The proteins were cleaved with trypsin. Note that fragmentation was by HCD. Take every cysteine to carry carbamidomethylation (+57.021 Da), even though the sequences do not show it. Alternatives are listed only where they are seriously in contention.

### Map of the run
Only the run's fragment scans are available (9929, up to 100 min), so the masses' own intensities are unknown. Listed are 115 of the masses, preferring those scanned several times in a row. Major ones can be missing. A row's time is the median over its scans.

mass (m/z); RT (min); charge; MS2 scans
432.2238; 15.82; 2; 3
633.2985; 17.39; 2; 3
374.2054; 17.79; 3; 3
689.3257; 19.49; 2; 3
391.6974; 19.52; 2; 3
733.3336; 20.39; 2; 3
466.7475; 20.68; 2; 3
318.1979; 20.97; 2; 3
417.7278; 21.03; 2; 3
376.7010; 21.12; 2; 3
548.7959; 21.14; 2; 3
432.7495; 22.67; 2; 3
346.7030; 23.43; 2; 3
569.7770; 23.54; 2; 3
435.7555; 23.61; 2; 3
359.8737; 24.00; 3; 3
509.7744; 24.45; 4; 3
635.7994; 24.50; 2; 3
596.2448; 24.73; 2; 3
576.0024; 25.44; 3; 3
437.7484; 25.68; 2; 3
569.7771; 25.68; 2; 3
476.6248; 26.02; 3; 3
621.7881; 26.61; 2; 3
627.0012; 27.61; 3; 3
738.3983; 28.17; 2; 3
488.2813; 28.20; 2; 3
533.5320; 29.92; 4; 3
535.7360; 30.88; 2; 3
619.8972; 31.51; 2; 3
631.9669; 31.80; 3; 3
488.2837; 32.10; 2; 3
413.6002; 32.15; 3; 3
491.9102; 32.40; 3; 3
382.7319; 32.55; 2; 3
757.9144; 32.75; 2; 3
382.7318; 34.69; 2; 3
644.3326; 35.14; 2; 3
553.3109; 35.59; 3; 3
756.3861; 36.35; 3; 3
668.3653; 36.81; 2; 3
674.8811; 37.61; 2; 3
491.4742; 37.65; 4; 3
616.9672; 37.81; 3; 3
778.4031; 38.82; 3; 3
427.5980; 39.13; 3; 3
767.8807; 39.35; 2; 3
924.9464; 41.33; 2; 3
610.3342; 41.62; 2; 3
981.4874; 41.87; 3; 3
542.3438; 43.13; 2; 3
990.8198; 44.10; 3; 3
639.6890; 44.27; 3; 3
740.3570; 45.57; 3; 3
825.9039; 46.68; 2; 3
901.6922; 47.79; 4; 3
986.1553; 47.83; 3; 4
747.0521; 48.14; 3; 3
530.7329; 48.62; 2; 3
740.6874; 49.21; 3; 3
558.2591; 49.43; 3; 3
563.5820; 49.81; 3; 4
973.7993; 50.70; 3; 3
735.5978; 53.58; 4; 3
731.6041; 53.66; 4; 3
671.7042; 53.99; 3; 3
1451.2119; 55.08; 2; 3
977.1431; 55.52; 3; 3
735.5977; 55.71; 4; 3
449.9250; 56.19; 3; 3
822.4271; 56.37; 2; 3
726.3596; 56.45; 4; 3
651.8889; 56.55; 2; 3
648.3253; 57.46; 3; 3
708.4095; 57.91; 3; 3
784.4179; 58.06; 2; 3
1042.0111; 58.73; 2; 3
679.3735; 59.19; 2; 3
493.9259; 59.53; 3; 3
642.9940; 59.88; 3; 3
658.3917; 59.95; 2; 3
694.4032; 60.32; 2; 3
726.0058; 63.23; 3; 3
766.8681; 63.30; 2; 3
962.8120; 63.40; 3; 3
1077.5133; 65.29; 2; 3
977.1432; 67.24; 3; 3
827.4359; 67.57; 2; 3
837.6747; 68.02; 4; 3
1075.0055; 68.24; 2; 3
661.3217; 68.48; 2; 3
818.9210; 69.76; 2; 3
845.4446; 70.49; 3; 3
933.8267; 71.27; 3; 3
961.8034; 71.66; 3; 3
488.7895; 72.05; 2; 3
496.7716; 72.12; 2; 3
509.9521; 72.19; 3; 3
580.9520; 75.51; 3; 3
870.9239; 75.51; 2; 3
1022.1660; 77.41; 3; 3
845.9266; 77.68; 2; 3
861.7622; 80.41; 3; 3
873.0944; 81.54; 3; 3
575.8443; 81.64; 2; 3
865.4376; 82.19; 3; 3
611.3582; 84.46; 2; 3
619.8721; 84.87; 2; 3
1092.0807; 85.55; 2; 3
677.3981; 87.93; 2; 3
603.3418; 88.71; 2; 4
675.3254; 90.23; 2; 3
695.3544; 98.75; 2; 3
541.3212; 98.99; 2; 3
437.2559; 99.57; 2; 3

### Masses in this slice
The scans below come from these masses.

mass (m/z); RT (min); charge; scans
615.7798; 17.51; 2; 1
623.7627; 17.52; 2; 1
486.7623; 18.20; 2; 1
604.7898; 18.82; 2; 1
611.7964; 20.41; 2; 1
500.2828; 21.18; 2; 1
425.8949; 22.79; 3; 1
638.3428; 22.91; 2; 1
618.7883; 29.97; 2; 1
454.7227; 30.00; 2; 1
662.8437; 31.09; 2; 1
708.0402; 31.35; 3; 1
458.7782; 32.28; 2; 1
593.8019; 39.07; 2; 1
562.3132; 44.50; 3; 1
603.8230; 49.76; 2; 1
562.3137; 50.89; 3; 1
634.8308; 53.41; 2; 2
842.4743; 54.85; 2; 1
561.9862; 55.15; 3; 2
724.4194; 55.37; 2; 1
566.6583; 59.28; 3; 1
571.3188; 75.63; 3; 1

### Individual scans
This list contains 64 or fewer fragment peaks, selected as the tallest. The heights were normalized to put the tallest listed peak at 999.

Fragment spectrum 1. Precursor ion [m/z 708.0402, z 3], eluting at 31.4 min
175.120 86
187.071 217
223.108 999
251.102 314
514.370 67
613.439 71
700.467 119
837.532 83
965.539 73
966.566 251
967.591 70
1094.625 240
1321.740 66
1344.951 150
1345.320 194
Interpreted peaks: 175.120: y1, 514.370: y4, 613.439: y5, 700.467: y6, 837.532: y7, 966.566: y8, 1094.625: y9, 1321.740: y11, 251.102: b2, 223.108: a2, 187.071: GE internal
First choice: SYIGGEGHNLQEHSVILIR, probability 0.99

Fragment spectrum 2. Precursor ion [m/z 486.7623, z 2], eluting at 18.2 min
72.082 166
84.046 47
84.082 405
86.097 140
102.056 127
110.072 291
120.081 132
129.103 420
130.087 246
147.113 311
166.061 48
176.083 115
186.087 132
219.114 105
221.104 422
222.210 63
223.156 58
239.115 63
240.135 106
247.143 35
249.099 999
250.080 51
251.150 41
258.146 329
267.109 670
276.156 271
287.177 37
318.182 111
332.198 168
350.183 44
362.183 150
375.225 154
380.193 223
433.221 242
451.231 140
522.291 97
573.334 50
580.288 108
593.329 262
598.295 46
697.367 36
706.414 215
Interpreted peaks: 147.113: y1, 276.156: y2, 375.225: y3, 522.291: y4, 593.329: y5, 706.414: y6, 267.109: b2, 380.193: b3, 451.231: b4, 598.295: b5, 697.367: b6, 129.103: y1-H2O, 130.087: y1-NH3, 258.146: y2-H2O, 249.099: b2-H2O, 362.183: b3-H2O, 433.221: b4-H2O, 580.288: b5-H2O, 102.056: a1, 239.115: a2, 219.114: AF internal, 223.156: HI-CO internal, 247.143: FV internal, 251.150: HI internal, 318.182: AFV internal, 332.198: IAF internal, 72.082: immonium V, 84.046: immonium E-H2O, 84.082: immonium K-NH3, 86.097: immonium L/I, 110.072: immonium H, 120.081: immonium F
First choice: EHIAFVEK, probability 0.99

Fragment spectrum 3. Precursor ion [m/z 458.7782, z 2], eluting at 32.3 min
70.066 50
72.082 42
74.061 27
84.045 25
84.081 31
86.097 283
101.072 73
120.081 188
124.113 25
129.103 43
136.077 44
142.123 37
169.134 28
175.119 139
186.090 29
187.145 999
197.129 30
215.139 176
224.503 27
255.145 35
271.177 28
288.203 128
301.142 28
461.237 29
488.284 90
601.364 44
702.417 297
Interpreted peaks: 175.119: y1, 288.203: y2, 488.284: y4, 601.364: y5, 702.417: y6, 215.139: b2, 271.177: y2-NH3, 197.129: b2-H2O, 74.061: a1, 187.145: a2, 84.045: immonium E-H2O, 86.097: immonium L/I
First choice: TITLAELR, probability 0.50; TITIAELR, probability 0.50
I/L variants: identical fragment masses.

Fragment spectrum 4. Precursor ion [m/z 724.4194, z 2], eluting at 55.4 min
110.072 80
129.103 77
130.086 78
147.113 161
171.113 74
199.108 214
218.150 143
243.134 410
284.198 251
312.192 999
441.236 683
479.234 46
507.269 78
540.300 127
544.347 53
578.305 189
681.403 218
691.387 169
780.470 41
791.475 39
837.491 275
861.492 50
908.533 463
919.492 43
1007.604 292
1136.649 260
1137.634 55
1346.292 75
Interpreted peaks: 147.113: y1, 218.150: y2, 544.347: y5, 681.403: y6, 780.470: y7, 837.491: y8, 908.533: y9, 1007.604: y10, 1136.649: y11, 199.108: b2, 312.192: b3, 441.236: b4, 540.300: b5, 129.103: y1-H2O, 130.086: y1-NH3, 171.113: a2, 284.198: a3, 243.134: LE internal, 110.072: immonium H
First choice: (+27.99)-AVLEVAGVHNVLAK, probability 0.90

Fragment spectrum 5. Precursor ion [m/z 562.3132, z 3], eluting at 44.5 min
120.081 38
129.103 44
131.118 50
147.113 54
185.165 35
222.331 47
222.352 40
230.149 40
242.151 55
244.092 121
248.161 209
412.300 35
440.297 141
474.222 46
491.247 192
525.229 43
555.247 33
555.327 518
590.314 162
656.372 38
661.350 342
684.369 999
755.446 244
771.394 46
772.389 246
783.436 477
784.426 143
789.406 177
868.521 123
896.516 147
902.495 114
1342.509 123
Interpreted peaks: 147.113: y1, 248.161: y2, 491.247: y4, 590.314: y5, 661.350: y6, 789.406: y7, 902.495: y8, 440.297: b4, 555.327: b5, 684.369: b6, 783.436: b7, 896.516: b8, 129.103: y1-H2O, 230.149: y2-H2O, 474.222: y4-NH3, 771.394: y7-H2O, 772.389: y7-NH3, 412.300: a4, 656.372: a6, 755.446: a7, 868.521: a8, 242.151: LQ internal, 244.092: NE internal
First choice: RGLLN(+0.98)EVLQAVNETK, probability 0.99

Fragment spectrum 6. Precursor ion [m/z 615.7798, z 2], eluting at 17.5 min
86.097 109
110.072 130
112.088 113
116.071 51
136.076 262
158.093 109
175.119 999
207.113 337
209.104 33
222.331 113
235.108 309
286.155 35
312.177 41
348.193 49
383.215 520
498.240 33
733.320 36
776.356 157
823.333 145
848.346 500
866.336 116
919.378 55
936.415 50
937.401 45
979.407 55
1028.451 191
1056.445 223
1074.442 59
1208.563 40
Interpreted peaks: 175.119: y1, 312.177: y2, 383.215: y3, 498.240: y4, 235.108: b2, 348.193: b3, 733.320: b6, 848.346: b7, 919.378: b8, 1056.445: b9, 158.093: y1-NH3, 866.336: y7-NH3, 207.113: a2, 1028.451: a9, 209.104: AH internal, 86.097: immonium L/I, 110.072: immonium H, 112.088: immonium R-NH3, 136.076: immonium Y
First choice: AYLYAEDAHR, carrying a sodium ion in place of a proton (+21.982 Da) at an undetermined site, probability 0.90

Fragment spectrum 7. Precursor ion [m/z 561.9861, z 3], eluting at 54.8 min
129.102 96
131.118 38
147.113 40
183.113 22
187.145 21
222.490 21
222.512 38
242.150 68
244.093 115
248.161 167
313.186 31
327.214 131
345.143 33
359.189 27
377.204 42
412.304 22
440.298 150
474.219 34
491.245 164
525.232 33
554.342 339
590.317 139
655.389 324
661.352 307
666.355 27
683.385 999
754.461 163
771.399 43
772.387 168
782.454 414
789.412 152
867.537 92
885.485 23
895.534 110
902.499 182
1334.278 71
Relative to scan 5, this peptide measures about 0.98 Da lighter. The peaks in common include scan 5's b4, y1, y2, y4, y5, y6, y7 and y8. Shifted by that mass: that scan's b5 to 554.342, b6 to 683.385, b7 to 782.454, b8 to 895.534.
Interpreted peaks: 147.113: y1, 248.161: y2, 377.204: y3, 491.245: y4, 590.317: y5, 661.352: y6, 789.412: y7, 902.499: y8, 327.214: b3, 440.298: b4, 554.342: b5, 683.385: b6, 782.454: b7, 895.534: b8, 129.102: y1-H2O, 359.189: y3-H2O, 474.219: y4-NH3, 771.399: y7-H2O, 772.387: y7-NH3, 666.355: b6-NH3, 412.304: a4, 655.389: a6, 754.461: a7, 242.150: LQ internal, 244.093: NE internal, 313.186: LQA internal, 345.143: NET internal
First choice: RGLLNEVLQAVNETK, probability 0.99

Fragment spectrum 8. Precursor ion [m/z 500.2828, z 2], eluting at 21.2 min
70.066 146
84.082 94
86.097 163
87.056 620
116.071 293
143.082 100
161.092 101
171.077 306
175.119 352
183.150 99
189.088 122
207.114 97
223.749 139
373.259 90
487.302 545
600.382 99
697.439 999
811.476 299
Interpreted peaks: 175.119: y1, 373.259: y3, 487.302: y4, 600.382: y5, 697.439: y6, 811.476: y7, 189.088: b2, 171.077: b2-H2O, 161.092: a2, 70.066: immonium P, 86.097: immonium L/I, 87.056: immonium N
First choice: STNPINVVR, probability 0.99

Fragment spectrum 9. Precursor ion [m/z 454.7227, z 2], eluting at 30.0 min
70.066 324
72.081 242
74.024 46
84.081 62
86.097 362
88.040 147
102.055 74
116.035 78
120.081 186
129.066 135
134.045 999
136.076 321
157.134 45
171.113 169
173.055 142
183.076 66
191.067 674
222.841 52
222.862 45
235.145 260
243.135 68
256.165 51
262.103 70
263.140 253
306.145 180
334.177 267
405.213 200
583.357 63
Interpreted peaks: 134.045: y1, 191.067: y2, 262.103: y3, 263.140: b2, 334.177: b3, 405.213: b4, 116.035: y1-H2O, 173.055: y2-H2O, 235.145: a2, 129.066: AG internal, 243.135: IE internal, 256.165: AAI internal, 306.145: YAA internal, 72.081: immonium V, 86.097: immonium L/I, 88.040: immonium D, 102.055: immonium E, 136.076: immonium Y
First choice: VYAAIEAGD, probability 0.99

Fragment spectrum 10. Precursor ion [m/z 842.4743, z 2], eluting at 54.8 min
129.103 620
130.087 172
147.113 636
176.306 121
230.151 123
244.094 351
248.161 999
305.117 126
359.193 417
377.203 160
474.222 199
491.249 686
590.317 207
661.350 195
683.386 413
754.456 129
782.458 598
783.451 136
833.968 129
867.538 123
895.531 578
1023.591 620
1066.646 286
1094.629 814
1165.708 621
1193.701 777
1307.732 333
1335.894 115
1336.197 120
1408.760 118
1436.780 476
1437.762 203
Same neutral mass as scan 7, at another charge and at about the same time. Recurring here: that scan's b7, b8, y1, y2, y3, y4, y5 and y6.
Interpreted peaks: 147.113: y1, 248.161: y2, 377.203: y3, 491.249: y4, 590.317: y5, 661.350: y6, 683.386: b6, 782.458: b7, 895.531: b8, 1023.591: b9, 1094.629: b10, 1193.701: b11, 1307.732: b12, 1436.780: b13, 129.103: y1-H2O, 130.087: y1-NH3, 230.151: y2-H2O, 359.193: y3-H2O, 474.222: y4-NH3, 754.456: a7, 867.538: a8, 1165.708: a11, 833.968: precursor-NH3 2+, 244.094: NE internal
First choice: RGLLNEVLQAVNETK, probability 0.99

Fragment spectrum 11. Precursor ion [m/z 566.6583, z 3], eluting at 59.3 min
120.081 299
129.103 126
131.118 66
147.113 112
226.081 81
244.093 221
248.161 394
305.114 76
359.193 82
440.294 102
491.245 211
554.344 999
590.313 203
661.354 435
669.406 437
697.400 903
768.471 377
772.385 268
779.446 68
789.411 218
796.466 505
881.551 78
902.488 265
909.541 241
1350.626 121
Relative to scan 7, this peptide measures about 14.02 Da heavier. The peaks in common include that scan's b5, y1, y2, y4, y5, y6, y7 and y8. Shifted by that mass: that scan's b6 to 697.400, b7 to 796.466, b8 to 909.541.
Interpreted peaks: 147.113: y1, 248.161: y2, 491.245: y4, 590.313: y5, 661.354: y6, 789.411: y7, 902.488: y8, 440.294: b4, 554.344: b5, 697.400: b6, 796.466: b7, 909.541: b8, 129.103: y1-H2O, 359.193: y3-H2O, 772.385: y7-NH3, 779.446: b7-NH3, 669.406: a6, 768.471: a7, 881.551: a8, 226.081: NE-H2O internal, 244.093: NE internal
First choice: RGLLNE(+14.02)VLQAVNETK, probability 0.90

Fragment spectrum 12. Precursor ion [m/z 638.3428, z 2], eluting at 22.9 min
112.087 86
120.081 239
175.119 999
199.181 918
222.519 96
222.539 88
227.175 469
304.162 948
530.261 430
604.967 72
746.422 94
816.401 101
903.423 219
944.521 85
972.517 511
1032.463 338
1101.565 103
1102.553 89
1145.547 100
Interpreted peaks: 175.119: y1, 304.162: y2, 530.261: y4, 227.175: b2, 746.422: b6, 972.517: b8, 1101.565: b9, 816.401: y6-NH3, 199.181: a2, 944.521: a8, 112.087: immonium R-NH3, 120.081: immonium F
First choice: ILESFRPEER, probability 0.90

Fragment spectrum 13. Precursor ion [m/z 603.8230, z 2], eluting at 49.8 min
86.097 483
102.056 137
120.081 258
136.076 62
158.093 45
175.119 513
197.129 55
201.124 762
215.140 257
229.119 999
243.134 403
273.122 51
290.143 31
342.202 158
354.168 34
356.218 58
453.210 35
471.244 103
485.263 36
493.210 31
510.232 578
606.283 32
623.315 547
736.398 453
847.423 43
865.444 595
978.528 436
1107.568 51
Interpreted peaks: 175.119: y1, 290.143: y2, 453.210: y3, 510.232: y4, 623.315: y5, 736.398: y6, 865.444: y7, 978.528: y8, 1107.568: y9, 229.119: b2, 342.202: b3, 471.244: b4, 158.093: y1-NH3, 273.122: y2-NH3, 493.210: y4-NH3, 606.283: y5-NH3, 201.124: a2, 215.140: EI-CO internal, 243.134: EI internal, 356.218: IEI internal, 485.263: EIEI internal, 86.097: immonium L/I, 102.056: immonium E, 136.076: immonium Y
First choice: VEIEILGYDR, probability 0.99

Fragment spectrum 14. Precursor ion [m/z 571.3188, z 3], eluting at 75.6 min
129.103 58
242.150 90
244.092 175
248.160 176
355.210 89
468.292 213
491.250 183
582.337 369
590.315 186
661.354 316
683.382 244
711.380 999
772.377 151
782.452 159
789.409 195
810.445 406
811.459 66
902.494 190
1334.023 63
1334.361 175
Compared with scan 7, the neutral mass is about 28.00 Da heavier. Shared peaks include scan 7's y2, y4, y5, y6, y7 and y8. Moved by the same mass: that scan's b3 to 355.210, b4 to 468.292, b5 to 582.337, b6 to 711.380, b7 to 810.445.
Interpreted peaks: 248.160: y2, 491.250: y4, 590.315: y5, 661.354: y6, 789.409: y7, 902.494: y8, 355.210: b3, 468.292: b4, 582.337: b5, 711.380: b6, 810.445: b7, 129.103: y1-H2O, 772.377: y7-NH3, 683.382: a6, 782.452: a7, 242.150: LQ internal, 244.092: NE internal
First choice: (+27.99)-RGLLNEVLQAVNETK, probability 0.85; none of these, probability 0.15

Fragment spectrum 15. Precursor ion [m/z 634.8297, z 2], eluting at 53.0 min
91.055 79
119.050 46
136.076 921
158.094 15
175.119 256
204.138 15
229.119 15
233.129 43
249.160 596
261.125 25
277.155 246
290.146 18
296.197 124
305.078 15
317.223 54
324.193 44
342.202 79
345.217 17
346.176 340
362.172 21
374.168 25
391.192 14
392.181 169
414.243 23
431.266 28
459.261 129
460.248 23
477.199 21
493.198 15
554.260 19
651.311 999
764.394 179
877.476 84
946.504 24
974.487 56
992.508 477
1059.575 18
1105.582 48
Interpreted peaks: 175.119: y1, 290.146: y2, 391.192: y3, 554.260: y4, 651.311: y5, 764.394: y6, 877.476: y7, 992.508: y8, 1105.582: y9, 277.155: b2, 392.181: b3, 158.094: y1-NH3, 974.487: y8-H2O, 374.168: b3-H2O, 249.160: a2, 229.119: LS(+27.99) internal, 233.129: PY-CO internal, 261.125: PY internal, 324.193: LS(+27.99)L-H2O internal, 342.202: LS(+27.99)L internal, 362.172: PYT internal, 477.199: PYTD internal, 136.076: immonium Y
First choice: YLS(+27.99)LLPYTDR, probability 0.90

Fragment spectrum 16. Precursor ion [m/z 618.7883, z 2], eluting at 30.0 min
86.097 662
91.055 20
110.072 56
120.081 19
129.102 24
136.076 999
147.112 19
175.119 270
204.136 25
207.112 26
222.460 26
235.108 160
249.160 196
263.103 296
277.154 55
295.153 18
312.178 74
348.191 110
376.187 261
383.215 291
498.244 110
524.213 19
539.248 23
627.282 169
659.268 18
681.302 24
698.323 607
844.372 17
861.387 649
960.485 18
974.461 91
Relative to scan 6, the neutral mass is about 6.02 Da heavier. Recurring here: that scan's y1, y2, y3 and y4.
Interpreted peaks: 175.119: y1, 312.178: y2, 383.215: y3, 498.244: y4, 627.282: y5, 698.323: y6, 861.387: y7, 974.461: y8, 263.103: b2, 376.187: b3, 539.248: b4, 295.153: y2-NH3, 681.302: y6-NH3, 235.108: a2, 348.191: a3, 249.160: YL-CO internal, 277.154: YL internal, 86.097: immonium L/I, 110.072: immonium H, 136.076: immonium Y
First choice: (+27.99)-AYLYAEDAHR, probability 0.90

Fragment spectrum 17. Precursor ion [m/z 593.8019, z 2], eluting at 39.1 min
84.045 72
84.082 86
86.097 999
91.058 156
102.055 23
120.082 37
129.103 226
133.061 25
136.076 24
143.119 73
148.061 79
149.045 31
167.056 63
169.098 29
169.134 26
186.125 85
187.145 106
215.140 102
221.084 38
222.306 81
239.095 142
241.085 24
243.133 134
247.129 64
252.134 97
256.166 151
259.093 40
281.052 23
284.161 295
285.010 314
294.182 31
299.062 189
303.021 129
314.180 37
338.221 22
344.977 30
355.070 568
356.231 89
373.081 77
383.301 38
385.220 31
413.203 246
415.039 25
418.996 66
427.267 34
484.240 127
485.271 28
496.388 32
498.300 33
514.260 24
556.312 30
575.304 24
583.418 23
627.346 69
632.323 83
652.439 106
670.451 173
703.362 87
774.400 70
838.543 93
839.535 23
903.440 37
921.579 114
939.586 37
Interpreted peaks: 148.061: y1, 575.304: y5, 632.323: y6, 703.362: y7, 774.400: y8, 903.440: y9, 284.161: b3, 413.203: b4, 484.240: b5, 259.093: y2-H2O, 256.166: a3, 314.180: AGGK internal, 356.231: GGKI internal, 84.045: immonium E-H2O, 84.082: immonium K-NH3, 86.097: immonium L/I, 102.055: immonium E
First choice: (+27.99)-AAIEAAGGKIEE, probability 0.90

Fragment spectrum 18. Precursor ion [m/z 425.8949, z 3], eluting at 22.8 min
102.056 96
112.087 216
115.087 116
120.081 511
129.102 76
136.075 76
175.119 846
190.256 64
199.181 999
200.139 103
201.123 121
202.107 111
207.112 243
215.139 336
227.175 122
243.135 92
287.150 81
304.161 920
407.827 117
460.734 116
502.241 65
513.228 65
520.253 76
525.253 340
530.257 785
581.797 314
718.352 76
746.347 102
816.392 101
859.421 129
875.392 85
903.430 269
The same neutral mass as scan 12, in a different charge state and at about the same time. Recurring here: that scan's b2, y1, y2 and y4.
Interpreted peaks: 175.119: y1, 304.161: y2, 530.257: y4, 460.734: y7 2+, 525.253: y8 2+, 581.797: y9 2+, 227.175: b2, 513.228: y4-NH3, 903.430: y7-NH3, 199.181: a2, 215.139: LE-CO internal, 243.135: LE internal, 520.253: ESFR internal, 102.056: immonium E, 112.087: immonium R-NH3, 120.081: immonium F
First choice: ILESFRPEER, probability 0.99

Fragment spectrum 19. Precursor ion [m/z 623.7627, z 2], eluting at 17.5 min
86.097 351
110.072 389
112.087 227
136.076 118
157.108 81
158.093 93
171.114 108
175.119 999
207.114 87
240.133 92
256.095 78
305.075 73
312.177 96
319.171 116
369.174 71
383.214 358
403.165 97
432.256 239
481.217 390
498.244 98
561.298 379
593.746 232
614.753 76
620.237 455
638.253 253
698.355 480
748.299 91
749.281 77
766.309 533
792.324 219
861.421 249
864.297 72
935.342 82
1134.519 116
Interpreted peaks: no assignments
First choice: no reliable match

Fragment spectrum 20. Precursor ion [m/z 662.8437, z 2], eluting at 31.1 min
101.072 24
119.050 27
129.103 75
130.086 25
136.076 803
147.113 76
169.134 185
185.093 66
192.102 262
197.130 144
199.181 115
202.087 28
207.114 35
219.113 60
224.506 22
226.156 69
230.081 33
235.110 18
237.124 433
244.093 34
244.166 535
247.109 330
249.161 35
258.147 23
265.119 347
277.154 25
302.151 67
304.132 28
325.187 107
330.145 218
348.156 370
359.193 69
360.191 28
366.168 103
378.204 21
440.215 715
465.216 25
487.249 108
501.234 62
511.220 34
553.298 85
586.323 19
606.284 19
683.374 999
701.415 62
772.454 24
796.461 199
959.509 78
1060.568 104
Interpreted peaks: no assignments
First choice: unknown

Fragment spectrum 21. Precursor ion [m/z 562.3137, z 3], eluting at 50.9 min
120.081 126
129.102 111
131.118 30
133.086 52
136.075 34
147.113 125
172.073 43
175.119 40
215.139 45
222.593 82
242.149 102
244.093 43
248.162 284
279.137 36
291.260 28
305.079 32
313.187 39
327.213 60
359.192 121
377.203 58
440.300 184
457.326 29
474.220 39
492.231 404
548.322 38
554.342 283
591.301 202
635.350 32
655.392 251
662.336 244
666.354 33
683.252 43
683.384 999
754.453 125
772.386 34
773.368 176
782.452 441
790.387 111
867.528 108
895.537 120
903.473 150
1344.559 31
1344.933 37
The same precursor as scan 5, but 6 min later. A modification may sit on another residue here, which would move the fragments between the two sites. The peaks in common include that scan's b4, y1 and y2.
Interpreted peaks: 147.113: y1, 248.162: y2, 377.203: y3, 492.231: y4, 591.301: y5, 662.336: y6, 790.387: y7, 903.473: y8, 327.213: b3, 440.300: b4, 554.342: b5, 683.384: b6, 782.452: b7, 895.537: b8, 129.102: y1-H2O, 359.192: y3-H2O, 474.220: y4-H2O, 772.386: y7-H2O, 773.368: y7-NH3, 666.354: b6-NH3, 655.392: a6, 754.453: a7, 242.149: LQ internal, 244.093: NE internal, 313.187: LQA internal
First choice: RGLLNEVLQAVN(+0.98)ETK, probability 0.99

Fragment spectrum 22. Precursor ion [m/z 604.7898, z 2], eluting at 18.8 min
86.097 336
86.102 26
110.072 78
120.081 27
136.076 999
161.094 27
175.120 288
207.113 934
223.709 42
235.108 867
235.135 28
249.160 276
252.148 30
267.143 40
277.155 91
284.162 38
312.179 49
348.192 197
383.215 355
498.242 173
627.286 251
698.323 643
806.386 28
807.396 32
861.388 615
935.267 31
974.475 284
Against scan 6, this peptide measures about 21.98 Da lighter. The peaks in common include that scan's b2, b3, y1, y2, y3 and y4.
Interpreted peaks: 175.120: y1, 312.179: y2, 383.215: y3, 498.242: y4, 627.286: y5, 698.323: y6, 861.388: y7, 974.475: y8, 235.108: b2, 348.192: b3, 207.113: a2, 249.160: YL-CO internal, 277.155: YL internal, 86.097: immonium L/I, 110.072: immonium H, 136.076: immonium Y
First choice: AYLYAEDAHR, probability 0.99

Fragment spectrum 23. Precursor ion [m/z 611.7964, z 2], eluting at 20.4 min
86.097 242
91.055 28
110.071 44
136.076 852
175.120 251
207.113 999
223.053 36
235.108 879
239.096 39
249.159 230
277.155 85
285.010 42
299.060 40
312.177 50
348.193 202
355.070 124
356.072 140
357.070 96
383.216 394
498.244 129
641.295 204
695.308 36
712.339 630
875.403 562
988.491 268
Relative to scan 22, the neutral mass is about 14.01 Da heavier. The peaks in common include scan 22's b2, b3, y1, y2, y3 and y4. Moved by the same mass: that scan's y6 to 712.339, y7 to 875.403, y8 to 988.491.
Interpreted peaks: 175.120: y1, 312.177: y2, 383.216: y3, 498.244: y4, 712.339: y6, 875.403: y7, 988.491: y8, 235.108: b2, 348.193: b3, 695.308: y6-NH3, 207.113: a2, 249.159: YL-CO internal, 277.155: YL internal, 86.097: immonium L/I, 110.071: immonium H, 136.076: immonium Y
First choice: AYLYAE(+14.02)DAHR, probability 0.90

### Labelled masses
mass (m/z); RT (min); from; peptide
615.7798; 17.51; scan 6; AYLYAEDAHR and a sodium ion in place of a proton (+21.982 Da), position not fixed by the fragments
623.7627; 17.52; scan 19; unassigned
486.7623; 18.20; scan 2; EHIAFVEK
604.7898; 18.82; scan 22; AYLYAEDAHR
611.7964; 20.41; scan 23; AYLYAE(+14.02)DAHR
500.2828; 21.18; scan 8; STNPINVVR
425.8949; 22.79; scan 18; ILESFRPEER
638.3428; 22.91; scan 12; ILESFRPEER
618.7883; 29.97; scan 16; (+27.99)-AYLYAEDAHR
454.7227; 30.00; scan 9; VYAAIEAGD
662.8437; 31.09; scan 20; unassigned
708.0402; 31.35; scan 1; SYIGGEGHNLQEHSVILIR
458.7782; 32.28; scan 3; TITLAELR (I or L uncertain)
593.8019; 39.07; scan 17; (+27.99)-AAIEAAGGKIEE
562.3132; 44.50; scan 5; RGLLN(+0.98)EVLQAVNETK
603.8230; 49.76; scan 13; VEIEILGYDR
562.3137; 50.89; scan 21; RGLLNEVLQAVN(+0.98)ETK
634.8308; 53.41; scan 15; YLS(+27.99)LLPYTDR
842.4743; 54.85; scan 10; RGLLNEVLQAVNETK
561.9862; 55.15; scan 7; RGLLNEVLQAVNETK
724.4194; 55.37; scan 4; (+27.99)-AVLEVAGVHNVLAK
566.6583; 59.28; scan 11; RGLLNE(+14.02)VLQAVNETK
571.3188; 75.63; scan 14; (+27.99)-RGLLNEVLQAVNETK